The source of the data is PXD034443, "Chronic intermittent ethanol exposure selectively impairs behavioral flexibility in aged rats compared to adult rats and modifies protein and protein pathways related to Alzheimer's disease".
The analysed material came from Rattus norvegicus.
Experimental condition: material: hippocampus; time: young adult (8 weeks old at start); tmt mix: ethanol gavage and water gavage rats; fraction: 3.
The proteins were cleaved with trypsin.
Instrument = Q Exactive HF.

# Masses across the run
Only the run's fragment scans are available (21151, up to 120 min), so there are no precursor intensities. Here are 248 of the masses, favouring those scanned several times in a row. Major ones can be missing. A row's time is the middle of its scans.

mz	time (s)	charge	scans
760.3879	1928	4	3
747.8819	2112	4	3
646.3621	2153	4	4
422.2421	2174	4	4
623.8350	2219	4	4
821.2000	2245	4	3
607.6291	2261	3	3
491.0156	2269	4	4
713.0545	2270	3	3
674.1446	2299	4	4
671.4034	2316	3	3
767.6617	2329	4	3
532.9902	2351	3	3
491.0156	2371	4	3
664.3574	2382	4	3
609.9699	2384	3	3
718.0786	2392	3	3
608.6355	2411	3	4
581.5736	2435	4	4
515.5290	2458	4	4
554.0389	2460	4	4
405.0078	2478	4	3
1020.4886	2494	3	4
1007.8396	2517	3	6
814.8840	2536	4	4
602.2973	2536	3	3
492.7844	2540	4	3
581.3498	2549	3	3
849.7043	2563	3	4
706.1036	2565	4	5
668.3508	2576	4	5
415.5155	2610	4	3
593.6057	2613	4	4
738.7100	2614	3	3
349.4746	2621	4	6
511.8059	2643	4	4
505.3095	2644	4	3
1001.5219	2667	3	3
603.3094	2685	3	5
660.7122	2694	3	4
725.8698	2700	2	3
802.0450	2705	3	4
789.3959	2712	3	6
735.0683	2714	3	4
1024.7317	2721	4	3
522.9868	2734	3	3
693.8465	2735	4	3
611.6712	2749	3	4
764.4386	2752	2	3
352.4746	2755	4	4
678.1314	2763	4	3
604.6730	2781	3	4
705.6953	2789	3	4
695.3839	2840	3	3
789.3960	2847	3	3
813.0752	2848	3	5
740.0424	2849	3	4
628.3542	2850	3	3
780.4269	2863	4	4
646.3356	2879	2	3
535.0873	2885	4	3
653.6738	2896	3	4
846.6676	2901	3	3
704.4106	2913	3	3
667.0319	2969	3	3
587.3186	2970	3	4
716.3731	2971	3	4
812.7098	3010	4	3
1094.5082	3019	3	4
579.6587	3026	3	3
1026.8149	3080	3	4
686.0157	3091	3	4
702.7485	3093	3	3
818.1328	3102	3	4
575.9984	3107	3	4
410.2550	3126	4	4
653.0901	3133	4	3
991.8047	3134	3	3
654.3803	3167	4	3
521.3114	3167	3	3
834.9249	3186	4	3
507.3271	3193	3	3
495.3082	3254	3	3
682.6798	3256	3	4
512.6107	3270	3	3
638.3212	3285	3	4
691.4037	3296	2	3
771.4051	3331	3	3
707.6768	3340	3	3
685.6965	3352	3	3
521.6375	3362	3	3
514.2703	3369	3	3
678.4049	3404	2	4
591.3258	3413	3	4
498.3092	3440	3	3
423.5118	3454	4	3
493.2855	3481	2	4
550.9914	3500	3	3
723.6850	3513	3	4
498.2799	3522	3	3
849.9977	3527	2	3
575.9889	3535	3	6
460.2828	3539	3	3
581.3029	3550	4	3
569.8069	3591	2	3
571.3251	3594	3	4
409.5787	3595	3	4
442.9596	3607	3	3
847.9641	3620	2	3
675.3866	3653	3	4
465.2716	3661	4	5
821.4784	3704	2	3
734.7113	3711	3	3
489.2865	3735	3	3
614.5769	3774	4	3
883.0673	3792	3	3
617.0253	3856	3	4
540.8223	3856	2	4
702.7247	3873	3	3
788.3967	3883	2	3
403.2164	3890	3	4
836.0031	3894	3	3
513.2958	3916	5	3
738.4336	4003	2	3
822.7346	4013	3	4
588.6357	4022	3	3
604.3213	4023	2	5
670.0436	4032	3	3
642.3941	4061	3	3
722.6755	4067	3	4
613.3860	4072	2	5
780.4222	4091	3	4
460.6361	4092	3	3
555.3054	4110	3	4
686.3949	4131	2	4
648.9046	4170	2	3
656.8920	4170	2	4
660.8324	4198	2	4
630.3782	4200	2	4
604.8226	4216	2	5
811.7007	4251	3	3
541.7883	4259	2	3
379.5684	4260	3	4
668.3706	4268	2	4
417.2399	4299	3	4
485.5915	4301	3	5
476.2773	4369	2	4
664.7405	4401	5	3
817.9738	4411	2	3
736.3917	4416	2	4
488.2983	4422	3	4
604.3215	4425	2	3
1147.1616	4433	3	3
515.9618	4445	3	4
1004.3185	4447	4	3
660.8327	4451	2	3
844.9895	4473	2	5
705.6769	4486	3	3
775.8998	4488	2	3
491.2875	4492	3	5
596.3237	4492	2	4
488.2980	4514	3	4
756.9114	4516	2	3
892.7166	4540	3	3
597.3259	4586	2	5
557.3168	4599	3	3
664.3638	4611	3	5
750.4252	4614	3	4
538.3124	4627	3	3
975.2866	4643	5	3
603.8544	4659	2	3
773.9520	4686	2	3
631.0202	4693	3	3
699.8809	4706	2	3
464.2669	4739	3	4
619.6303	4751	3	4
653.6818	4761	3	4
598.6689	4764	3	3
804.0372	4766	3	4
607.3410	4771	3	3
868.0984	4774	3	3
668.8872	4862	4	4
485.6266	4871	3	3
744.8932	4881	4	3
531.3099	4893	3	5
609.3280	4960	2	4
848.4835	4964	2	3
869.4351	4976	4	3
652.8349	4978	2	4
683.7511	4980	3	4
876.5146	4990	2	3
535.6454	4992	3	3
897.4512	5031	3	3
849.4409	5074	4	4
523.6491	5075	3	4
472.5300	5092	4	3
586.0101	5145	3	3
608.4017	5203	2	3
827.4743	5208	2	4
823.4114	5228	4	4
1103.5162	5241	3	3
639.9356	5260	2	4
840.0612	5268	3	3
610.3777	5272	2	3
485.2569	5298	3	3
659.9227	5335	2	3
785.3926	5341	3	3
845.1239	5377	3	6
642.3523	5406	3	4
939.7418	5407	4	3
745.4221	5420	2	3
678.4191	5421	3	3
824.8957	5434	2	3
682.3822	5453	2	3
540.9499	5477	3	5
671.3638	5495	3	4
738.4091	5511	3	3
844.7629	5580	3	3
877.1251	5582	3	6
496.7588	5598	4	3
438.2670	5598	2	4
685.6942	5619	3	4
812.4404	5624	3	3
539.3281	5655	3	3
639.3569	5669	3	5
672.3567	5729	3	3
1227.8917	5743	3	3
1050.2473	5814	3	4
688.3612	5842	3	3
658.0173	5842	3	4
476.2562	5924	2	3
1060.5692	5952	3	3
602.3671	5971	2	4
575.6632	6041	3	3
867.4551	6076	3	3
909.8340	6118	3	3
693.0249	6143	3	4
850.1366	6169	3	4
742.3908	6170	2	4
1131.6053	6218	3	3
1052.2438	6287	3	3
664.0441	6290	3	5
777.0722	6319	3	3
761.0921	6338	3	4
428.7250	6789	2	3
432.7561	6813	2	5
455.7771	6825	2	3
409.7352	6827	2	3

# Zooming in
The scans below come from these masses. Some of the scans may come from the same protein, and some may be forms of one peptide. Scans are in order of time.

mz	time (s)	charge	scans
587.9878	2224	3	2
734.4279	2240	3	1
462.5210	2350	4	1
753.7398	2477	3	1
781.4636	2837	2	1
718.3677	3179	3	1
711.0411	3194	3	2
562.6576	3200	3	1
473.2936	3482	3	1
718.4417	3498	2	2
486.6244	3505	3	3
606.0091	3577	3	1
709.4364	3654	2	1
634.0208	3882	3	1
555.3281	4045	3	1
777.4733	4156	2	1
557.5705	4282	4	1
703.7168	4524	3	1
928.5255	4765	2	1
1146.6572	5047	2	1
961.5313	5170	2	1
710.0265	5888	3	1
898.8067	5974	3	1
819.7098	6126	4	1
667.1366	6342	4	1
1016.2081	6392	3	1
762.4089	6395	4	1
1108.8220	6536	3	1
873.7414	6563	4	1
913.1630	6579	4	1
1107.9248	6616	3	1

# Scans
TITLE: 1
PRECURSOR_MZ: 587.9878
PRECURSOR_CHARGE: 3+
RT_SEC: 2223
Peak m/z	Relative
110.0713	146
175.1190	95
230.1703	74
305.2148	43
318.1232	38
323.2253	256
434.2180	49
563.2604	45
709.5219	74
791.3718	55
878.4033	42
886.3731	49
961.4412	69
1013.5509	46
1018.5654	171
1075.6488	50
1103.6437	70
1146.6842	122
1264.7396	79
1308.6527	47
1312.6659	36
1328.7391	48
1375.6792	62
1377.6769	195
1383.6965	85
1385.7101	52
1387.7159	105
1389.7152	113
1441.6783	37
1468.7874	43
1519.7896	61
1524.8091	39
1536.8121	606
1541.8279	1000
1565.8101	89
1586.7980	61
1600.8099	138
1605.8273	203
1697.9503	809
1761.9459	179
Matched peaks: 175.12 y1 +R | 434.22 y3 +VC[Carbamidomethyl] | 563.26 y4 +E | 791.37 y6 +VE | 878.40 y7 +S | 1328.74 b6 | 318.12 y2-17 | 961.44 y8-64 | 1264.74 b6-64 | 709.52 a1 | 1761.95 prec | 305.21 whole tag
ID: [TMTpro]-K[TMTpro]M[Oxidation]SVEEVC[Carbamidomethyl]R (prob. 0.85) or something unlisted (prob. 0.15)

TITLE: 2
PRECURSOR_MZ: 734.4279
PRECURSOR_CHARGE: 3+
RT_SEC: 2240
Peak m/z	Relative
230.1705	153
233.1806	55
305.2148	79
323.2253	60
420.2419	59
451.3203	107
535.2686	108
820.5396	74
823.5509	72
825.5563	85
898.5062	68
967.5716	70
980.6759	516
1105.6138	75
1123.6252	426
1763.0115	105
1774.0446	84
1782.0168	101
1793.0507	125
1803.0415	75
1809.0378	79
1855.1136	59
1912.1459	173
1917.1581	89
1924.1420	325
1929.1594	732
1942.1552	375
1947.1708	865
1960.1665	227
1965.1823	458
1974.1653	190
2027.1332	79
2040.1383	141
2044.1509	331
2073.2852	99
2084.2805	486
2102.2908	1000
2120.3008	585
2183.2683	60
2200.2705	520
Matched peaks: 451.32 y1 +K[TMTpro] | 980.68 y3 +PK[TMTpro] | 420.24 b1 +[TMTpro]-D | 535.27 b2 +D | 967.57 b3 +K[TMTpro] | 1123.63 b5-98 | 305.21 whole tag
ID: [TMTpro]-DDK[TMTpro]SS[Phospho]PK[TMTpro]K[TMTpro] (prob. 0.60) or something unlisted (prob. 0.40)

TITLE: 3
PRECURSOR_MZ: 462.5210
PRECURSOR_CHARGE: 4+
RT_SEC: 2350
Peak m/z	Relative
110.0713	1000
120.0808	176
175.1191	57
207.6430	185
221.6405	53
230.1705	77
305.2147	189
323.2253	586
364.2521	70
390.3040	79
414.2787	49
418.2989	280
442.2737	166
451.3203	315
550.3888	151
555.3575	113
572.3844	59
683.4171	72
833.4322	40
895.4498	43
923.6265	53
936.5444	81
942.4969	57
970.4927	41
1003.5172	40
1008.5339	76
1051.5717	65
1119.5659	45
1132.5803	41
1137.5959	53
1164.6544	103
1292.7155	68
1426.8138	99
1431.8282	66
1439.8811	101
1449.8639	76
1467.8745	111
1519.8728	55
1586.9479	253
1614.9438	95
Matched peaks: 175.12 y1 +R | 936.54 y5 | 1051.57 y6 +D | 1164.65 y7 +L | 1292.72 y8 +Q | 418.30 b1 +[TMTpro]-L | 555.36 b2 +H | 683.42 b3 +Q | 390.30 a1 | 110.07 H immonium | 305.21 whole tag
ID: [TMTpro]-LHQLDAEK[TMTpro]ER (prob. 0.99)

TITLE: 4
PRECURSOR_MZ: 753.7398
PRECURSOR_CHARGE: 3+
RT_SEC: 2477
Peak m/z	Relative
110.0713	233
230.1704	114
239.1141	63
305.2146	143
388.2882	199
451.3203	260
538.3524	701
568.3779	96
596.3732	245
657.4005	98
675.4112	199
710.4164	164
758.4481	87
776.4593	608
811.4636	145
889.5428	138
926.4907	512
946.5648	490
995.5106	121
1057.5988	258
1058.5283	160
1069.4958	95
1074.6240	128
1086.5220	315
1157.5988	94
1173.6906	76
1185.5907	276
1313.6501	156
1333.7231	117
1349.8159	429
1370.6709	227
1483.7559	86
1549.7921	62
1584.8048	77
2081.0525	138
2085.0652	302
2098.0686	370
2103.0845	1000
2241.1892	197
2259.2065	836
Matched peaks: 451.32 y1 +K[TMTpro] | 538.35 y2 +S | 675.41 y3 +H | 776.46 y4 +T | 889.54 y5 +L | 946.56 y6 +G | 1074.62 y7 +Q | 1173.69 y8 +V | 1333.72 y9 +C[Carbamidomethyl] | 1549.79 y11 +TD | 596.37 b2 +[TMTpro]-KY | 710.42 b3 +N | 811.46 b4 +T | 926.49 b5 +D | 1086.52 b6 +C[Carbamidomethyl] | 1185.59 b7 +V | 1313.65 b8 +Q | 1370.67 b9 +G | 1483.76 b10 +L | 1584.80 b11 +T | 657.40 y3-18 | 758.45 y4-18 | 1057.60 y7-17 | 1069.50 b6-17 | 568.38 a2 | 1058.53 a6 | 1157.60 a7 | 2259.21 prec | 239.11 internal TH | 110.07 H immonium | 305.21 whole tag
ID: [TMTpro]-KYNTDC[Carbamidomethyl]VQGLTHSK[TMTpro] (prob. 0.80) or K[TMTpro]YNTDC[Carbamidomethyl]VQGLTHSK[TMTpro] (prob. 0.15)
Localization is not certain.

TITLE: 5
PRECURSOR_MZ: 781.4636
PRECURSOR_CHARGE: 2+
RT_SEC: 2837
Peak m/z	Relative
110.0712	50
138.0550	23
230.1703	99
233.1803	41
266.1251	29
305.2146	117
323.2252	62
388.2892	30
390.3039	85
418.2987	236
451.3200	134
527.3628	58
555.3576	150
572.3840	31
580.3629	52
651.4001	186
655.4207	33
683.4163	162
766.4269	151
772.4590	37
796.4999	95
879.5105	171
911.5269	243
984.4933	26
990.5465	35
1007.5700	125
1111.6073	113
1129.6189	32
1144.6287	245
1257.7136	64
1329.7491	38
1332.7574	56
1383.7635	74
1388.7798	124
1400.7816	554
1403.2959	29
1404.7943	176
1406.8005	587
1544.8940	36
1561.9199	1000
Compared with scan 3, the neutral mass is about 285.14 Da lighter. Shared peaks include scan 3's b1, b2 and b3. Shifted by that mass: that scan's y5 to 651.40 (y3 here), y6 to 766.43 (y4 here), y7 to 879.51 (y5 here), y8 to 1007.57 (y6 here).
Matched peaks: 451.32 y1 +K[TMTpro] | 580.36 y2 +E | 651.40 y3 +A | 766.43 y4 +D | 879.51 y5 +L | 1007.57 y6 +Q | 1144.63 y7 +H | 418.30 b1 +[TMTpro]-L | 555.36 b2 +H | 683.42 b3 +Q | 796.50 b4 +L | 911.53 b5 +D | 1111.61 b7 +AE | 990.55 y6-17 | 390.30 a1 | 527.36 a2 | 655.42 a3 | 772.46 prec-18^2+ | 1561.92 prec | 266.13 internal HQ | 110.07 H immonium | 305.21 whole tag
ID: [TMTpro]-LHQLDAEK[TMTpro] (prob. 0.99)

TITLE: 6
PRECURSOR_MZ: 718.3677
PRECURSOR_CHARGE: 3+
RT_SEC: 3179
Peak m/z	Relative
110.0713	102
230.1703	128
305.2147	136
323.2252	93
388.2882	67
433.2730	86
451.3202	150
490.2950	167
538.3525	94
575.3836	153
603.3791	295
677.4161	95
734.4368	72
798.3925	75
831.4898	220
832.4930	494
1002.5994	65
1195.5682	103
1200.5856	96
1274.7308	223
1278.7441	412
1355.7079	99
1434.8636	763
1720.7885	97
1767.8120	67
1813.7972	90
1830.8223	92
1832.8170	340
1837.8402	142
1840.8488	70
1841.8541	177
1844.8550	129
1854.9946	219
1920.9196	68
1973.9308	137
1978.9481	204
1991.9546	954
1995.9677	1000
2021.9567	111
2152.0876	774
Matched peaks: nothing assigned
ID: unknown

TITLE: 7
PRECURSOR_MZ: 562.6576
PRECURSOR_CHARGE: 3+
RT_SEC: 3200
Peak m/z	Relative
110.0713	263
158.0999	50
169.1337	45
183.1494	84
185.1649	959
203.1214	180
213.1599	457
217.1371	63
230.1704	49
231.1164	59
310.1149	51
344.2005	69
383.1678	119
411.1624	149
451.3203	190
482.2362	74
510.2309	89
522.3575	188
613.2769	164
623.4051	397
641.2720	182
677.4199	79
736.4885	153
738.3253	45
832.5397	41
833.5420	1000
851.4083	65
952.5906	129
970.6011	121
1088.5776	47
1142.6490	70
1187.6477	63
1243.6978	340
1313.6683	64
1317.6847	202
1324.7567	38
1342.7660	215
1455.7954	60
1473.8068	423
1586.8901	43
Matched peaks: 451.32 y1 +K[TMTpro] | 522.36 y2 +A | 623.41 y3 +T | 736.49 y4 +I | 833.54 y5 +P | 970.60 y6 +H | 1142.65 y8 +GD | 1243.70 y9 +T | 1342.77 y10 +V | 1473.81 y11 +M | 1586.89 y12 +I | 213.16 b2 +VI | 344.20 b3 +M | 952.59 y6-18 | 1324.76 y10-18 | 1455.80 y11-18 | 185.16 a2 | 203.12 internal MV-28 | 231.12 internal MV | 310.11 internal GDH | 411.16 internal TGDH | 110.07 H immonium
ID: VIMVTGDHPITAK[TMTpro] (prob. 0.99)

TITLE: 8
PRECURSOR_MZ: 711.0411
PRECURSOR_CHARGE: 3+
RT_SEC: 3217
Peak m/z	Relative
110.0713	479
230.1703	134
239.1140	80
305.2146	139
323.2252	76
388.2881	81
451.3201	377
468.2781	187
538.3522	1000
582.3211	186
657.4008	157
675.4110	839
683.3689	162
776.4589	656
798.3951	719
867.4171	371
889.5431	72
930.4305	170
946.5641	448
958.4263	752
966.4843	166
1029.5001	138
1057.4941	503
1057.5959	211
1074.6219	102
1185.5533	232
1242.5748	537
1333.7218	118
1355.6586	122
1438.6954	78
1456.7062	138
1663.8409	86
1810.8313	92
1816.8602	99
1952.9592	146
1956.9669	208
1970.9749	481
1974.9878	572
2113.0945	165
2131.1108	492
Matched peaks: 451.32 y1 +K[TMTpro] | 538.35 y2 +S | 675.41 y3 +H | 776.46 y4 +T | 889.54 y5 +L | 946.56 y6 +G | 1074.62 y7 +Q | 1333.72 y9 +C[Carbamidomethyl]V | 1663.84 y12 +NTD | 468.28 b1 +[TMTpro]-Y | 582.32 b2 +N | 683.37 b3 +T | 798.40 b4 +D | 958.43 b5 +C[Carbamidomethyl] | 1057.49 b6 +V | 1185.55 b7 +Q | 1242.57 b8 +G | 1355.66 b9 +L | 1456.71 b10 +T | 657.40 y3-18 | 1057.60 y7-17 | 1438.70 b10-18 | 930.43 a5 | 1029.50 a6 | 2131.11 prec | 239.11 internal TH | 110.07 H immonium | 305.21 whole tag
ID: [TMTpro]-YNTDC[Carbamidomethyl]VQGLTHSK[TMTpro] (prob. 0.99)

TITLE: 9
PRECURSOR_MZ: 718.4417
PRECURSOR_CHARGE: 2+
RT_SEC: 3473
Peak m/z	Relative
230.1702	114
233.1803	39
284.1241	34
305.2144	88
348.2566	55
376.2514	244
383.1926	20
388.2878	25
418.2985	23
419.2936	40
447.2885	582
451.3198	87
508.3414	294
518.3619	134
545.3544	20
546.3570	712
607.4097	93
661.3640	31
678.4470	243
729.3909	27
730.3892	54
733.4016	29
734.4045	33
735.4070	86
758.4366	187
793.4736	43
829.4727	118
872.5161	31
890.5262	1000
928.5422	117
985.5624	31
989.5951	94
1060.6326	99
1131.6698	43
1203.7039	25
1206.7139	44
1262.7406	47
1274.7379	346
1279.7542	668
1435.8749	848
Matched peaks: 451.32 y1 +K[TMTpro] | 508.34 y2 +G | 607.41 y3 +V | 678.45 y4 +A | 793.47 y5 +D | 890.53 y6 +P | 989.60 y7 +V | 1060.63 y8 +A | 376.25 b1 +[TMTpro]-A | 447.29 b2 +A | 546.36 b3 +V | 758.44 b5 +PD | 829.47 b6 +A | 928.54 b7 +V | 985.56 b8 +G | 872.52 y6-18 | 348.26 a1 | 419.29 a2 | 518.36 a3 | 1435.87 prec | 284.12 internal PDA | 383.19 internal AVPD | 305.21 whole tag
ID: [TMTpro]-AAVPDAVGK[TMTpro] (prob. 0.99)

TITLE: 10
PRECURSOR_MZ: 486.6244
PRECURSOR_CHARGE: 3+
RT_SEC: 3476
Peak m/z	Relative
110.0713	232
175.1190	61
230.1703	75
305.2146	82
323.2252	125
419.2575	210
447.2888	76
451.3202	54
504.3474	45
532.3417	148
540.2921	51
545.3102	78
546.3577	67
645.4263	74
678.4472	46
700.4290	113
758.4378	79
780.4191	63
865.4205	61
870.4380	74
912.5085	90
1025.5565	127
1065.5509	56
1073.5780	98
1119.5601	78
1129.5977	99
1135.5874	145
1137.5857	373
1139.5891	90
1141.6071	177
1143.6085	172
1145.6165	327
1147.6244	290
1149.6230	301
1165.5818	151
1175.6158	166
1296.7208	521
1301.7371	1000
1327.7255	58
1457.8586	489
Matched peaks: 451.32 y1 +K[TMTpro] | 678.45 y4 +AVG | 912.51 y6 +PD[Cation:Na] | 447.29 b2 +[TMTpro]-AA | 546.36 b3 +V | 780.42 b5 +PD[Cation:Na] | 1457.86 prec | 305.21 whole tag
ID: [TMTpro]-AAVPDAVGK[TMTpro] and a sodium ion in place of a proton (+21.982 Da), position not fixed by the fragments (prob. 0.40) or something unlisted (prob. 0.60)

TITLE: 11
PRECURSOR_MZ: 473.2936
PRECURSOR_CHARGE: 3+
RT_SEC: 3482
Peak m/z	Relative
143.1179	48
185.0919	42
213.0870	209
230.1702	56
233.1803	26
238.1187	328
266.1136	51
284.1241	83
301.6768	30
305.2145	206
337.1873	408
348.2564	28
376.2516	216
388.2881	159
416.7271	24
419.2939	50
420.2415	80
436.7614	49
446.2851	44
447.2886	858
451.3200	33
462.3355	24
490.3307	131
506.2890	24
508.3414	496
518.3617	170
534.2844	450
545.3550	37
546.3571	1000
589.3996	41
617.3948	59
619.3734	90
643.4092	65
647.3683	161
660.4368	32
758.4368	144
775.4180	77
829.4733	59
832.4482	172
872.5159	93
Matched peaks: nothing assigned
ID: no confident match

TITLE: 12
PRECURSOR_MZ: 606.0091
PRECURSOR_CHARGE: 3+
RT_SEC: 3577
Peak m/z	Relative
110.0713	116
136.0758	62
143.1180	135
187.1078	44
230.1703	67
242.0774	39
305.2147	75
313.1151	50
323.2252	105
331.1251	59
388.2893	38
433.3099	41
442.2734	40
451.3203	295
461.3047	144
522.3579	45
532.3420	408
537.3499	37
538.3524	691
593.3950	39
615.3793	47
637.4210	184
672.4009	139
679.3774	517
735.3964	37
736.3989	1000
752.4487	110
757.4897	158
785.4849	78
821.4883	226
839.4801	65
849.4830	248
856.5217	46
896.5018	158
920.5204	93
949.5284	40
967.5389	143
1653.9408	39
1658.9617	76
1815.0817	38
Matched peaks: 451.32 y1 +K[TMTpro] | 538.35 y2 +S | 637.42 y3 +V | 752.45 y4 +D | 839.48 y5 +S | 896.50 y6 +G | 967.54 y7 +A | 461.30 b2 +[TMTpro]-GV | 532.34 b3 +A | 679.38 b4 +M[Oxidation] | 736.40 b5 +G | 849.48 b6 +I | 920.52 b7 +A | 949.53 y7-18 | 615.38 b4-64 | 672.40 b5-64 | 785.48 b6-64 | 856.52 b7-64 | 433.31 a2 | 821.49 a6 | 187.11 internal VS | 331.13 internal AGSD | 305.21 whole tag
ID: [TMTpro]-GVAM[Oxidation]GIAGSDVSK[TMTpro] (prob. 0.99)

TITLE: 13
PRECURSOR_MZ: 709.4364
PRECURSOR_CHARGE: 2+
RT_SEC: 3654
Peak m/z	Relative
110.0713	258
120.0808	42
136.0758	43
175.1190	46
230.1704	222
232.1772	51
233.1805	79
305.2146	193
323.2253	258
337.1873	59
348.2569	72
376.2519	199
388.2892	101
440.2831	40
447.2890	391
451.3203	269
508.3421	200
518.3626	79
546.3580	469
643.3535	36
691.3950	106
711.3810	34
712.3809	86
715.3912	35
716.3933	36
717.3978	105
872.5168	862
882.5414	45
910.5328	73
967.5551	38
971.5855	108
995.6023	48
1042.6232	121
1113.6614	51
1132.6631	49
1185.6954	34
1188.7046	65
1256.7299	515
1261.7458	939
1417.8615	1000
Against scan 9, this peptide measures about 18.01 Da lighter. Shared peaks include that scan's b1, b2, b3, y1 and y2. Shifted by that mass: that scan's b7 to 910.53, b8 to 967.56, y6 to 872.52, y7 to 971.59, y8 to 1042.62.
Matched peaks: 451.32 y1 +K[TMTpro] | 508.34 y2 +G | 872.52 y6 | 971.59 y7 +V | 1042.62 y8 +A | 376.25 b1 +[TMTpro]-A | 447.29 b2 +A | 546.36 b3 +V | 910.53 b7 | 967.56 b8 +G | 348.26 a1 | 518.36 a3 | 882.54 a7 | 1417.86 prec | 305.21 whole tag
ID: [TMTpro]-AAVPD[Dehydrated]AVGK[TMTpro] (prob. 0.85) or something unlisted (prob. 0.15)

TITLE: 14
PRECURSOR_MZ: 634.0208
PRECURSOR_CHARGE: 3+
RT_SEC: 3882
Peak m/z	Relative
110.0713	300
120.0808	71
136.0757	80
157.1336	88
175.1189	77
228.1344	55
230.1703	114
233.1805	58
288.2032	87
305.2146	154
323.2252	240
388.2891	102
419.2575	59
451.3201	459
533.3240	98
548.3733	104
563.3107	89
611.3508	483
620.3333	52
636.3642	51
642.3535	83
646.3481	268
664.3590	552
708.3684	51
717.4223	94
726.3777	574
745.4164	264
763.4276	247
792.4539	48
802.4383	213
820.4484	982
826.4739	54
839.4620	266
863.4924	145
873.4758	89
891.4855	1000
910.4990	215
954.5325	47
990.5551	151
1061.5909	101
Matched peaks: 451.32 y1 +K[TMTpro] | 611.35 y2 +C[Carbamidomethyl] | 726.38 y3 +D | 839.46 y4 +L | 910.50 y5 +A | 419.26 b1 +[TMTpro]-N | 563.31 b3 +SG | 664.36 b4 +T | 763.43 b5 +V | 820.45 b6 +G | 891.49 b7 +A | 990.56 b8 +V | 1061.59 b9 +A | 708.37 y3-18 | 646.35 b4-18 | 745.42 b5-18 | 802.44 b6-18 | 873.48 b7-18 | 636.36 a4 | 792.45 a6 | 863.49 a7 | 228.13 internal VGA | 305.21 whole tag
ID: [TMTpro]-NSGTVGAVALDC[Carbamidomethyl]K[TMTpro] (prob. 0.99)

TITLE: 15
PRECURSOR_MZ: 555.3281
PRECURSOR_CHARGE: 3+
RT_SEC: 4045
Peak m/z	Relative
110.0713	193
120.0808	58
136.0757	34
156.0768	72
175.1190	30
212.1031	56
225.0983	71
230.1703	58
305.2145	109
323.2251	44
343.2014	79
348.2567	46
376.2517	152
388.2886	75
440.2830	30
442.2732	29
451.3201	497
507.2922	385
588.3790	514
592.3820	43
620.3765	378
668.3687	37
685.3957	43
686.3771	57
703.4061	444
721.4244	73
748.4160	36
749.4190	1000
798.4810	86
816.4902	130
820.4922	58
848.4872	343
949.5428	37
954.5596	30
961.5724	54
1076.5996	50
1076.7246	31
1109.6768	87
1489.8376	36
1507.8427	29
Matched peaks: 451.32 y1 +K[TMTpro] | 588.38 y2 +H | 703.41 y3 +N[Deamidated] | 816.49 y4 +I | 376.25 b1 +[TMTpro]-A | 507.29 b2 +M | 620.38 b3 +I | 749.42 b4 +E | 848.49 b5 +V | 961.57 b6 +I | 1076.60 b7 +N[Deamidated] | 685.40 y3-18 | 686.38 y3-17 | 798.48 y4-18 | 348.26 a1 | 592.38 a3 | 721.42 a4 | 820.49 a5 | 110.07 H immonium | 305.21 whole tag
ID: [TMTpro]-AMIEVIN[Deamidated]HK[TMTpro] (prob. 0.99)

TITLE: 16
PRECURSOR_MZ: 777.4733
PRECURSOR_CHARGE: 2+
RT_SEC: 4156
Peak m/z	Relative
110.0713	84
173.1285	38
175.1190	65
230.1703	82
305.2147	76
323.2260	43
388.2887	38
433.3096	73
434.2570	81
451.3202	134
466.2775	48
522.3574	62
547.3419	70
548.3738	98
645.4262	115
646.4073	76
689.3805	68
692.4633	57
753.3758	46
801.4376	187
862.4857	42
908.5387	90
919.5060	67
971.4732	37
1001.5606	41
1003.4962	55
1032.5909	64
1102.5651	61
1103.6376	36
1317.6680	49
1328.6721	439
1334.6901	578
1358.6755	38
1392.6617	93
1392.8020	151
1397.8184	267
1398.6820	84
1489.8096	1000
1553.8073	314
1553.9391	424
Matched peaks: 451.32 y1 +K[TMTpro] | 522.36 y2 +A | 692.46 y4 +GI | 908.54 y6 +SE | 434.26 b1 +[TMTpro]-E | 547.34 b2 +L | 646.41 b3 +V | 862.49 b5 +SE | 919.51 b6 +G | 1032.59 b7 +I | 1103.64 b8 +A | 433.31 y1-18 | 1553.94 prec | 305.21 whole tag
ID: [TMTpro]-ELVSEGIAK[TMTpro] (prob. 0.90)
Probably co-isolated: [TMTpro]-M[Oxidation]VSDIAGAWQR, 2+, precursor 777.41. Ions: 175.12 y1 | 753.38 b4 | 801.44 y7 | 1003.50 y9 | 1102.57 y10

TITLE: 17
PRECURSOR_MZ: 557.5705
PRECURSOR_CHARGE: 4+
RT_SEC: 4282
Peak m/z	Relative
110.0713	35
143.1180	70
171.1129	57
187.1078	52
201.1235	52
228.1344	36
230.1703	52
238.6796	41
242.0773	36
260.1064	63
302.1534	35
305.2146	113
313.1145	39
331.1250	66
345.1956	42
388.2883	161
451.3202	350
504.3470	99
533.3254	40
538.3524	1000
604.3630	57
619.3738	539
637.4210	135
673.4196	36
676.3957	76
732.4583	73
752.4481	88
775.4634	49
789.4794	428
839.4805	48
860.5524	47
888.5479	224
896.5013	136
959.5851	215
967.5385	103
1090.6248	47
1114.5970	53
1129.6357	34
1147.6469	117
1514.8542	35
Compared with scan 12, the neutral mass is about 411.25 Da heavier. The peaks in common include scan 12's y1, y2, y3, y4, y5, y6 and y7. Moved by the same mass: that scan's b4 to 1090.62 (b8 here), b5 to 1147.65 (b9 here).
Matched peaks: 451.32 y1 +K[TMTpro] | 538.35 y2 +S | 637.42 y3 +V | 752.45 y4 +D | 839.48 y5 +S | 896.50 y6 +G | 967.54 y7 +A | 504.35 b2 +K[TMTpro]A | 619.37 b3 +D | 732.46 b4 +I | 789.48 b5 +G | 888.55 b6 +V | 959.59 b7 +A | 1090.62 b8 +M | 1147.65 b9 +G | 1129.64 b9-18 | 860.55 a6 | 143.12 internal IG-28 | 171.11 internal IG | 187.11 internal VS | 228.13 internal GVA | 260.11 internal AMG | 302.15 internal VAM | 331.13 internal AGSD | 305.21 whole tag
ID: K[TMTpro]ADIGVAMGIAGSDVSK[TMTpro] (prob. 0.99)

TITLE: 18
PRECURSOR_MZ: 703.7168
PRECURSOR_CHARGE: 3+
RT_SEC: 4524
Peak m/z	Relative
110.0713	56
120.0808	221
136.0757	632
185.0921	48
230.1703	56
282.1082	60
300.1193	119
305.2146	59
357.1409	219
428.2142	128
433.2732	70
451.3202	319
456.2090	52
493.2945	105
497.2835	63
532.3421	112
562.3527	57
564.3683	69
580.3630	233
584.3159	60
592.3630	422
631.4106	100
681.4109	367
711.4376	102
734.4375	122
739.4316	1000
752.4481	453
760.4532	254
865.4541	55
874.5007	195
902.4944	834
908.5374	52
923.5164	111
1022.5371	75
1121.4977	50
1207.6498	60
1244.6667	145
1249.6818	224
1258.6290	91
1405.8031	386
Matched peaks: 451.32 y1 +K[TMTpro] | 580.36 y2 +E | 681.41 y3 +T | 752.45 y4 +A | 908.54 y6 +GV | 1207.65 y9 +PSD | 493.29 b2 +[TMTpro]-ST | 592.36 b3 +V | 739.43 b4 +F | 902.49 b5 +Y | 1258.63 b9 | 562.35 y2-18 | 734.44 y4-18 | 564.37 a3 | 711.44 a4 | 874.50 a5 | 185.09 internal PS | 282.11 internal PSD-18 | 300.12 internal PSD | 357.14 internal PSDG | 456.21 internal PSDGV | 120.08 F immonium | 136.08 Y immonium | 305.21 whole tag
ID: [TMTpro]-STVFYPSDGVATEK[TMTpro] (prob. 0.99)

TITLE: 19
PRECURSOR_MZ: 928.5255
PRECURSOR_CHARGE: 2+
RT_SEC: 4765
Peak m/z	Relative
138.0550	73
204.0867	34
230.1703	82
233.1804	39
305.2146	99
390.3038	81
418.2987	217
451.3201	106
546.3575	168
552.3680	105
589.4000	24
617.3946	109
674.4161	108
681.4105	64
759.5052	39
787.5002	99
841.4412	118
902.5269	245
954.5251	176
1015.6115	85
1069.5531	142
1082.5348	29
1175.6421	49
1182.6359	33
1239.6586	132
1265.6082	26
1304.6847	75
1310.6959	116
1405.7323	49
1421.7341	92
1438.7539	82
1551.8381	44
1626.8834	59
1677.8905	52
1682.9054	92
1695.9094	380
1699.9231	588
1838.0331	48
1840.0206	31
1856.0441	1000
Matched peaks: 451.32 y1 +K[TMTpro] | 552.37 y2 +T | 681.41 y3 +E | 841.44 y4 +C[Carbamidomethyl] | 954.53 y5 +L | 1069.55 y6 +D | 1182.64 y7 +I | 1239.66 y8 +G | 1310.70 y9 +A | 1438.75 y10 +Q | 418.30 b1 +[TMTpro]-L | 546.36 b2 +Q | 617.39 b3 +A | 674.42 b4 +G | 787.50 b5 +I | 902.53 b6 +D | 1015.61 b7 +L | 1175.64 b8 +C[Carbamidomethyl] | 1304.68 b9 +E | 1405.73 b10 +T | 1421.73 y10-17 | 390.30 a1 | 589.40 a3 | 759.51 a5 | 1856.04 prec | 305.21 whole tag
ID: [TMTpro]-LQAGIDLC[Carbamidomethyl]ETK[TMTpro] (prob. 0.99)

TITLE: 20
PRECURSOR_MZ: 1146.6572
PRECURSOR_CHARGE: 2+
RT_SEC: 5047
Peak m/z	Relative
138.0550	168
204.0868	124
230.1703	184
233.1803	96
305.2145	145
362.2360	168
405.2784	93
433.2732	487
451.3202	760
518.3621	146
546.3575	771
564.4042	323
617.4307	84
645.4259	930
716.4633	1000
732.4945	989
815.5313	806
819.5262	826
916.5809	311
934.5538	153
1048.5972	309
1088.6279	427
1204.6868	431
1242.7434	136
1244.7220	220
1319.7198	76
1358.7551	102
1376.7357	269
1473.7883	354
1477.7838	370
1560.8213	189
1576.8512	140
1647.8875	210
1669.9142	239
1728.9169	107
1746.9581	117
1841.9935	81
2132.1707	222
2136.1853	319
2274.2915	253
Matched peaks: 451.32 y1 +K[TMTpro] | 564.40 y2 +L | 732.49 y4 +PA | 819.53 y5 +S | 934.55 y6 +D | 1048.60 y7 +N | 1204.69 y9 +GV | 1319.72 y10 +D | 1376.74 y11 +G | 1477.78 y12 +T | 1576.85 y13 +V | 1647.89 y14 +A | 1746.96 y15 +V | 362.24 b1 +[TMTpro]-G | 433.27 b2 +A | 546.36 b3 +I | 645.43 b4 +V | 716.46 b5 +A | 815.53 b6 +V | 916.58 b7 +T | 1088.63 b9 +GD | 1244.72 b11 +GV | 1358.76 b12 +N | 1473.79 b13 +D | 1560.82 b14 +S | 1728.92 b16 +PA | 1841.99 b17 +L | 617.43 y3-18 | 405.28 a2 | 518.36 a3 | 305.21 whole tag
ID: [TMTpro]-GAIVAVTGDGVNDSPALK[TMTpro] (prob. 0.99)

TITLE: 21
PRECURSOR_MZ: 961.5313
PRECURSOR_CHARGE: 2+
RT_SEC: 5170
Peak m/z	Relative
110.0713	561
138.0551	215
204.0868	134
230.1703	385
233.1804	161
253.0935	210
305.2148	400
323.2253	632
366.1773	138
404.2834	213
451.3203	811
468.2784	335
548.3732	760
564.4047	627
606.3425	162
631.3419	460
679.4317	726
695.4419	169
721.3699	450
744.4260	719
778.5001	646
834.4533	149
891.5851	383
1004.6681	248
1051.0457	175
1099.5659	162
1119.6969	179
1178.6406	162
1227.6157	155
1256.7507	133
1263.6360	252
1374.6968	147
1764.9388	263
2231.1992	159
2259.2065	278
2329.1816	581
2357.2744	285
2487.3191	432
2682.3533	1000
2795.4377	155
Matched peaks: 451.32 y1 +K[TMTpro] | 548.37 y2 +P | 695.44 y3 +F | 1178.64 y7 | 468.28 b1 +[TMTpro]-Y | 631.34 b2 +Y | 744.43 b3 +L | 1099.57 b6 +PEE | 1227.62 b7 +Q | 1374.70 b8 +F | 305.21 whole tag
ID: [TMTpro]-YYLPEEQFPK[TMTpro] (prob. 0.99)

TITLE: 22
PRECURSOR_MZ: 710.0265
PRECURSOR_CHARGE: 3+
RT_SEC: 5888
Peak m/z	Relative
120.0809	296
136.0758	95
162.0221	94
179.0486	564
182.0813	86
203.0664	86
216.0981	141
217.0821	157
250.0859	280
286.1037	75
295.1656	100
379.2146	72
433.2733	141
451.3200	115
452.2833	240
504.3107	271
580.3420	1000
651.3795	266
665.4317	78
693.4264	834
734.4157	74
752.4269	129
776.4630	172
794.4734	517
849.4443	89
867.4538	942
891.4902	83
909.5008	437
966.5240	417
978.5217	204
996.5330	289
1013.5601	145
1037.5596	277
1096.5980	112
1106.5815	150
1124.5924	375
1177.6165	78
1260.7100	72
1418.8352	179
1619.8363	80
Matched peaks: 179.05 y1 +C[Carbamidomethyl] | 250.09 y2 +A | 433.27 b1 +[TMTpro]-Q | 504.31 b2 +A | 651.38 b3 +F | 752.43 b4 +T | 867.45 b5 +D | 966.52 b6 +V | 1037.56 b7 +A | 734.42 b4-18 | 849.44 b5-18 | 1177.62 b9-18 | 1619.84 b14-18 | 120.08 F immonium
ID: [TMTpro]-QAFTDVATGSLGQGLGAAC[Carbamidomethyl] (prob. 0.99)

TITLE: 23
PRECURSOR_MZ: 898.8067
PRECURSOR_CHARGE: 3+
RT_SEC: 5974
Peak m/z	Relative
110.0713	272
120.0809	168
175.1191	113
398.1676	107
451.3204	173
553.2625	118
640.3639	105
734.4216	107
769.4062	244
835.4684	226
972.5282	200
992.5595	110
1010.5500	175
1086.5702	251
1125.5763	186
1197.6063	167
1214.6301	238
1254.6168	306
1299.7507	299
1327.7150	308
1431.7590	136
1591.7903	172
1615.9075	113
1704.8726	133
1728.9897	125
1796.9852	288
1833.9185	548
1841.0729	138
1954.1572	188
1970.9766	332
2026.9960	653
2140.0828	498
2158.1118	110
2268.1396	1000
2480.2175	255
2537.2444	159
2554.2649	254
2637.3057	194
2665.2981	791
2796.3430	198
Matched peaks: 175.12 y1 +R | 734.42 y6 | 835.47 y7 +T | 972.53 y8 +H | 1086.57 y9 +N | 1214.63 y10 +Q | 1327.72 y11 +L | 640.36 b3 +[TMTpro]-FTS | 769.41 b4 +E | 1010.55 b6 +QI | 1125.58 b7 +D | 1254.62 b8 +E | 1197.61 y10-17 | 1704.87 b12-18 | 110.07 H immonium | 120.08 F immonium
ID: [TMTpro]-FTSEQIDEILQNHTEIVFAR (prob. 0.99)

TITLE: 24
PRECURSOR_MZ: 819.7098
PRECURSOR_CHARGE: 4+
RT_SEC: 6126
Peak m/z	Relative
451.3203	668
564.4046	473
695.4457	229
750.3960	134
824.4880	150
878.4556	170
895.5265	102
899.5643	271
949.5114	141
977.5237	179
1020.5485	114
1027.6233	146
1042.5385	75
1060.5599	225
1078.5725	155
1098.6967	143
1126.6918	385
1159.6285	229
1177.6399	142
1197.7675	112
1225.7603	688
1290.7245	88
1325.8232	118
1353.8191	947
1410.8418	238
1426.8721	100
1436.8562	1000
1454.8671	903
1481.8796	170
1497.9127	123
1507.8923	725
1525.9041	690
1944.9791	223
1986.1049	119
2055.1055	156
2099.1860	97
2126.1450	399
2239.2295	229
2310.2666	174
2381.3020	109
Matched peaks: 451.32 y1 +K[TMTpro] | 564.40 y2 +L | 695.45 y3 +M | 824.49 y4 +E | 895.53 y5 +A | 1986.10 y17 | 2099.19 y18 +I | 750.40 b4 | 878.46 b5 +Q | 977.52 b6 +V | 1078.57 b7 +T | 1177.64 b8 +V | 1290.72 b9 +I | 2055.11 b17 | 2126.15 b18 +A | 2239.23 b19 +L | 2310.27 b20 +A | 2381.30 b21 +A | 1060.56 b7-18 | 1159.63 b8-18
ID: SK[TMTpro]DDQVTVIGAGVTLHEALAAAEMLK[TMTpro] (prob. 0.99)

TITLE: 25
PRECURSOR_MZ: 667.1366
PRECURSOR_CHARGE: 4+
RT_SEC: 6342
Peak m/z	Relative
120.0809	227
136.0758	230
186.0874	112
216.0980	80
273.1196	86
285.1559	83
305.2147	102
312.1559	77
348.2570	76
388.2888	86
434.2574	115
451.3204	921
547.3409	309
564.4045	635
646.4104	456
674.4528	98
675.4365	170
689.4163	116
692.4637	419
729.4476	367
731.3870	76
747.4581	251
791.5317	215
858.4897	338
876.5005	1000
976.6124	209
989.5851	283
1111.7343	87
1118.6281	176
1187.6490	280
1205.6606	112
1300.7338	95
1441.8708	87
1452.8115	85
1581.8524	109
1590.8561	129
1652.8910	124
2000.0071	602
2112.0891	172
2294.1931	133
Matched peaks: 451.32 y1 +K[TMTpro] | 564.40 y2 +L | 692.46 y3 +Q | 791.53 y4 +V | 976.61 y6 +GQ | 434.26 b1 +[TMTpro]-E | 547.34 b2 +I | 646.41 b3 +V | 747.46 b4 +T | 876.50 b5 +E | 989.59 b6 +I | 1118.63 b7 +E | 1205.66 b8 +S | 1590.86 b12 | 674.45 y3-18 | 675.44 y3-17 | 729.45 b4-18 | 858.49 b5-18 | 1187.65 b8-18 | 1300.73 b9-18 | 186.09 internal QG | 216.10 internal SQ | 273.12 internal SQG | 285.16 internal QGV | 305.21 whole tag
ID: [TMTpro]-EIVTEIESISQGVGQVQLK[TMTpro] (prob. 0.99)

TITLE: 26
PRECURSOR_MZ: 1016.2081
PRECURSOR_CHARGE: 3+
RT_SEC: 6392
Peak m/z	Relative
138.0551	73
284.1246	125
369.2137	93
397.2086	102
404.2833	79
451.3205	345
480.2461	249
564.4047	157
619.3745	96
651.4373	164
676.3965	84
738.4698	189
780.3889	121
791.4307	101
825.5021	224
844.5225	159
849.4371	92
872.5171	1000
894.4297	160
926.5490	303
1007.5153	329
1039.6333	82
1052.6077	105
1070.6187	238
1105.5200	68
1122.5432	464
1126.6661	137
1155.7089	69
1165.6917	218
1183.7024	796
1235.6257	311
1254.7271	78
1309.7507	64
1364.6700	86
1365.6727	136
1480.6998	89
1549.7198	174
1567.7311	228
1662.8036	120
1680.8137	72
Matched peaks: 451.32 y1 +K[TMTpro] | 564.40 y2 +L | 651.44 y3 +S | 738.47 y4 +S | 825.50 y5 +S | 926.55 y6 +T | 1039.63 y7 +L | 1126.67 y8 +S | 1254.73 y9 +Q | 404.28 b1 +[TMTpro]-V | 780.39 b4 +C[Carbamidomethyl]SE | 894.43 b5 +N | 1007.52 b6 +L | 1122.54 b7 +D | 1235.63 b8 +L | 1364.67 b9 +E | 1105.52 b7-17 | 1365.67 b9 13C
ID: [TMTpro]-VC[Carbamidomethyl]SENLDLEDSLLQSLTSSSLK[TMTpro] (prob. 0.99)

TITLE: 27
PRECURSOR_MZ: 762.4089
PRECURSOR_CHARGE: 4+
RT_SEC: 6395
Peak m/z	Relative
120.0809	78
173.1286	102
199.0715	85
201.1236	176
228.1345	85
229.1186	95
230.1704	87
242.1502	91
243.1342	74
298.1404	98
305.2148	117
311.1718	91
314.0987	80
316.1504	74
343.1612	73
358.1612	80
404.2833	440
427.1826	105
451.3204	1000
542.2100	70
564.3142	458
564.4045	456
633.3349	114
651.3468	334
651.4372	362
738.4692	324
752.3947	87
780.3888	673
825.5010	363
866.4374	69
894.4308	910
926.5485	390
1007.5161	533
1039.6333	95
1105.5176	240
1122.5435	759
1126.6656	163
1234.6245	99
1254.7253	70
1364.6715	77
Same neutral mass as scan 26, at another charge and at about the same time. Shared peaks include that scan's y2, y3, y4, y5, y6, y7, y8 and y9.
Matched peaks: 451.32 y1 +K[TMTpro] | 564.40 y2 +L | 651.44 y3 +S | 738.47 y4 +S | 825.50 y5 +S | 926.55 y6 +T | 1039.63 y7 +L | 1126.67 y8 +S | 1254.73 y9 +Q | 404.28 b1 +[TMTpro]-V | 564.31 b2 +C[Carbamidomethyl] | 651.35 b3 +S | 780.39 b4 +E | 894.43 b5 +N | 1007.52 b6 +L | 1122.54 b7 +D | 1364.67 b9 +LE | 633.33 b3-18 | 1105.52 b7-17 | 752.39 a4 | 866.44 a5 | 173.13 internal SL-28 | 201.12 internal SL | 228.13 internal NL | 229.12 internal LD | 242.15 internal LQ | 243.13 internal LE | 298.14 internal DSL-18 | 316.15 internal DSL | 343.16 internal NLD | 358.16 internal DLE | 305.21 whole tag
ID: [TMTpro]-VC[Carbamidomethyl]SENLDLEDSLLQSLTSSSLK[TMTpro] (prob. 0.99)

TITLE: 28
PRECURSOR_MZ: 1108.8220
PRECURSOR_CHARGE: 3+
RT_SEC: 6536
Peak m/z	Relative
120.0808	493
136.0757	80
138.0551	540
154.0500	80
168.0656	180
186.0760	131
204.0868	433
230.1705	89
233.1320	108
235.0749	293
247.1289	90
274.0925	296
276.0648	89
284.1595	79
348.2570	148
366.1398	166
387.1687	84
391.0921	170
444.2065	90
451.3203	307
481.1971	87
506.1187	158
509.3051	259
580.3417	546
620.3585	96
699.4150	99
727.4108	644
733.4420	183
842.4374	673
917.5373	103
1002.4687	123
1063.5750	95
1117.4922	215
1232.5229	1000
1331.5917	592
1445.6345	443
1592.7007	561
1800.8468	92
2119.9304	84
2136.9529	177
Matched peaks: 247.13 y2 +ID | 481.20 y4 +SM[Oxidation] | 509.31 b2 +[TMTpro]-GF | 580.34 b3 +A | 727.41 b4 +F | 842.44 b5 +D | 1002.47 b6 +C[Carbamidomethyl] | 1117.49 b7 +D | 1232.52 b8 +D | 1331.59 b9 +V | 1445.63 b10 +N | 1592.70 b11 +F | 2136.95 b16 | 2119.93 b16-17 | 699.42 a4 | 235.07 internal SM[Oxidation] | 276.06 internal DC[Carbamidomethyl] | 391.09 internal DC[Carbamidomethyl]D | 444.21 internal TDNL | 506.12 internal DC[Carbamidomethyl]DD | 120.08 F immonium
ID: [TMTpro]-GFAFDC[Carbamidomethyl]DDVNFTTDNLC[Carbamidomethyl]FVGLMSM[Oxidation]ID (prob. 0.90) or [TMTpro]-GFAFDC[Carbamidomethyl]DDVNFTTDNLC[Carbamidomethyl]FVGLM[Oxidation]SMID (prob. 0.10)
Localization is not certain.

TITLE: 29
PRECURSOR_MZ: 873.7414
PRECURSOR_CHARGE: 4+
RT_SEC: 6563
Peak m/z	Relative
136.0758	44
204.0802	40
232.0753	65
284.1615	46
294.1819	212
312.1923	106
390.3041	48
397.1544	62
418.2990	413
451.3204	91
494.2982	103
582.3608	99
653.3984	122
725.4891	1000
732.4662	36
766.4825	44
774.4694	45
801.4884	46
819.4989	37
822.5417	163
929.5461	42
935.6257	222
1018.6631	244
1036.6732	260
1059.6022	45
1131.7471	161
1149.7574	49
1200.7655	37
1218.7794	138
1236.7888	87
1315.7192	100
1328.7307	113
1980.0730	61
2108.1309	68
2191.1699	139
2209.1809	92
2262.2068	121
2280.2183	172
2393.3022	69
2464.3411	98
Matched peaks: 451.32 y1 +K[TMTpro] | 582.36 y2 +M | 653.40 y3 +A | 766.48 y4 +I | 929.55 y5 +Y | 418.30 b1 +[TMTpro]-L | 774.47 b4 +NEI | 1059.60 b7 +VDA | 1315.72 b10 +ANA | 1980.07 b16 | 2108.13 b17 +Q | 2209.18 b18 +T | 2280.22 b19 +A | 2393.30 b20 +L | 2464.34 b21 +A | 2191.17 b18-18 | 2262.21 b19-18 | 390.30 a1 | 136.08 Y immonium
ID: [TMTpro]-LNEIVDAANAVISHIDQTALAVYIAMK[TMTpro] (prob. 0.99)

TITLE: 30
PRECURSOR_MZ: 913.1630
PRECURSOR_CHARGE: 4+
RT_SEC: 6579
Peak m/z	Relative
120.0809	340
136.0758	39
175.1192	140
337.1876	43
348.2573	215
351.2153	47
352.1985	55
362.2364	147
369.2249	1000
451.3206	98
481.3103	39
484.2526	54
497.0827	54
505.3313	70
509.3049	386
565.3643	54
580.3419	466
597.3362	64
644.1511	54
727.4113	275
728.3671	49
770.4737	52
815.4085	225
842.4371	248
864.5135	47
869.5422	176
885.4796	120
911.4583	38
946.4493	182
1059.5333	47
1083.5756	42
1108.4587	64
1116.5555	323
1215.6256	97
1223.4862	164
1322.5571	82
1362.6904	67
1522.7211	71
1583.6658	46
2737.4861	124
Relative to scan 28, the neutral mass is about 325.18 Da heavier. Shared peaks include scan 28's b2, b3, b4 and b5.
Matched peaks: 175.12 y1 +R | 369.22 y3 +PP | 484.25 y4 +D | 597.34 y5 +I | 815.41 y7 +SM | 946.45 y8 +M | 1059.53 y9 +L | 1116.56 y10 +G | 1215.63 y11 +V | 1362.69 y12 +F | 1522.72 y13 +C[Carbamidomethyl] | 362.24 b1 +[TMTpro]-G | 509.30 b2 +F | 580.34 b3 +A | 727.41 b4 +F | 842.44 b5 +D | 1108.46 b7 +C[Trioxidation]D | 1223.49 b8 +D | 1322.56 b9 +V | 1583.67 b11 +NF | 351.22 y3-18 | 352.20 y3-17 | 481.31 a2 | 497.08 internal DC[Trioxidation]DD | 120.08 F immonium
ID: [TMTpro]-GFAFDC[Trioxidation]DDVNFTTDNLC[Carbamidomethyl]FVGLMSMIDPPR (prob. 0.90)

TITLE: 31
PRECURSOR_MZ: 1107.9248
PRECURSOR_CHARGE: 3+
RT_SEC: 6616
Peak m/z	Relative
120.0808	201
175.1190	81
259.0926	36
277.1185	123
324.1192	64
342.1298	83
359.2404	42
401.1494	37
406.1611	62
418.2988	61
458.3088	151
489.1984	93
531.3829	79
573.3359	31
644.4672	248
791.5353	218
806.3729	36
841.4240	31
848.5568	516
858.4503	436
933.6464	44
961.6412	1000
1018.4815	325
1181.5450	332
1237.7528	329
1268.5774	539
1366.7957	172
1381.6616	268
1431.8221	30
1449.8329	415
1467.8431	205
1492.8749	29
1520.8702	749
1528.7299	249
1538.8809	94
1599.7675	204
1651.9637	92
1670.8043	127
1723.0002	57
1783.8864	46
Matched peaks: 175.12 y1 +R | 359.24 y3 +AL | 458.31 y4 +V | 573.34 y5 +D | 858.45 y8 +PGM | 1018.48 y9 +C[Carbamidomethyl] | 1181.55 y10 +Y | 1268.58 y11 +S | 1381.66 y12 +L | 1528.73 y13 +F | 1599.77 y14 +A | 1670.80 y15 +A | 1783.89 y16 +L | 418.30 b1 +[TMTpro]-I | 531.38 b2 +L | 644.47 b3 +I | 791.54 b4 +F | 848.56 b5 +G | 961.64 b6 +L | 1237.75 b8 +FE | 1366.80 b9 +E | 1467.84 b10 +T | 1538.88 b11 +A | 1651.96 b12 +L | 1723.00 b13 +A | 841.42 y8-17 | 1449.83 b10-18 | 1520.87 b11-18 | 933.65 a6 | 259.09 internal EE | 277.12 internal FE | 401.15 internal PGMD | 406.16 internal FEE | 120.08 F immonium
ID: [TMTpro]-ILIFGLFEETALAAFLSYC[Carbamidomethyl]PGMDVALR (prob. 0.99)

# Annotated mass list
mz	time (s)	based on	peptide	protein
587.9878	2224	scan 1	[TMTpro]-K[TMTpro]M[Oxidation]SVEEVC[Carbamidomethyl]R	Atp1a3
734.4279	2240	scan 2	[TMTpro]-DDK[TMTpro]SS[Phospho]PK[TMTpro]K[TMTpro] (uncertain)	Atp1a3, if the peptide is right
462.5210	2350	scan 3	[TMTpro]-LHQLDAEK[TMTpro]ER	Tpp2
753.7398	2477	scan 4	[TMTpro]-KYNTDC[Carbamidomethyl]VQGLTHSK[TMTpro] (site uncertain)	Atp1a3
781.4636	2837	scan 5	[TMTpro]-LHQLDAEK[TMTpro]	Tpp2
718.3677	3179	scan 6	unassigned	-
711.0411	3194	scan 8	[TMTpro]-YNTDC[Carbamidomethyl]VQGLTHSK[TMTpro]	Atp1a3
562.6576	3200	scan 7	VIMVTGDHPITAK[TMTpro]	Atp1a3 (or a close relative)
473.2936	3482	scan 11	unassigned	-
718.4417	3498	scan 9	[TMTpro]-AAVPDAVGK[TMTpro]	Atp1a3 (or a close relative)
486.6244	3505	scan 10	[TMTpro]-AAVPDAVGK[TMTpro] + a sodium ion in place of a proton (+21.982 Da) (site open) (only a guess)	Atp1a3 (or a close relative), if the peptide is right
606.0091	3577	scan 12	[TMTpro]-GVAM[Oxidation]GIAGSDVSK[TMTpro]	Atp1a3
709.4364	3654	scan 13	[TMTpro]-AAVPD[Dehydrated]AVGK[TMTpro]	Atp1a3 (or a close relative)
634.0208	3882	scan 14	[TMTpro]-NSGTVGAVALDC[Carbamidomethyl]K[TMTpro]	Asrgl1
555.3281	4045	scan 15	[TMTpro]-AMIEVIN[Deamidated]HK[TMTpro]	Tpp2
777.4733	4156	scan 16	[TMTpro]-ELVSEGIAK[TMTpro]	Asrgl1
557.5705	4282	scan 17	K[TMTpro]ADIGVAMGIAGSDVSK[TMTpro]	Atp1a3
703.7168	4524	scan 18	[TMTpro]-STVFYPSDGVATEK[TMTpro]	Tkt
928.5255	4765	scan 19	[TMTpro]-LQAGIDLC[Carbamidomethyl]ETK[TMTpro]	Asrgl1
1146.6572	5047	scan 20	[TMTpro]-GAIVAVTGDGVNDSPALK[TMTpro]	Atp1a3 (or a close relative)
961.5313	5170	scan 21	[TMTpro]-YYLPEEQFPK[TMTpro]	Atp1a3
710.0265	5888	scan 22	[TMTpro]-QAFTDVATGSLGQGLGAAC[Carbamidomethyl]	Tkt
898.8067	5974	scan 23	[TMTpro]-FTSEQIDEILQNHTEIVFAR	Atp1a3
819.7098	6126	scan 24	SK[TMTpro]DDQVTVIGAGVTLHEALAAAEMLK[TMTpro]	Tkt
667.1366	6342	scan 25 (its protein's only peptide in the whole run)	[TMTpro]-EIVTEIESISQGVGQVQLK[TMTpro]	Ssh2 (rests on one peptide)
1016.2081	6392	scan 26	[TMTpro]-VC[Carbamidomethyl]SENLDLEDSLLQSLTSSSLK[TMTpro]	Map9
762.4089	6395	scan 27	[TMTpro]-VC[Carbamidomethyl]SENLDLEDSLLQSLTSSSLK[TMTpro]	Map9
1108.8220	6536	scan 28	[TMTpro]-GFAFDC[Carbamidomethyl]DDVNFTTDNLC[Carbamidomethyl]FVGLMSM[Oxidation]ID (site uncertain)	Atp1a3
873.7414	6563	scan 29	[TMTpro]-LNEIVDAANAVISHIDQTALAVYIAMK[TMTpro]	Tpp2
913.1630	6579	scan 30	[TMTpro]-GFAFDC[Trioxidation]DDVNFTTDNLC[Carbamidomethyl]FVGLMSMIDPPR	Atp1a3
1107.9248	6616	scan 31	[TMTpro]-ILIFGLFEETALAAFLSYC[Carbamidomethyl]PGMDVALR	Atp1a3

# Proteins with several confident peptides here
- Scans 1, 4, 7, 8, 9, 12, 13, 17, 20, 21, 23, 28, 30 and 31: 13 peptides of Sodium/potassium-transporting ATPase subunit alpha-3 (Atp1a3, P06687). These scans cover residues 35-57, 548-595, 603-615, 663-682, 699-733 and 943-969 of its 1013 residues. 3 of the peptides could also come from a close relative. Scans 2 and 10 may belong here too.
- Scans 3, 5, 15 and 29: 4 peptides of Tripeptidyl-peptidase 2 (Tpp2, Q64560). These scans cover residues 313-321, 1060-1069 and 1073-1099 of its 1249 residues.
- Scans 14, 16 and 19: 3 peptides of Isoaspartyl peptidase/L-asparaginase (Asrgl1, Q8VI04). These scans cover residues 44-52, 188-200 and 316-326 of its 333 residues.
- Scans 18, 22 and 24: 3 peptides of Transketolase (Tkt, P50137). These scans cover residues 115-133, 443-456 and 498-523 of its 623 residues.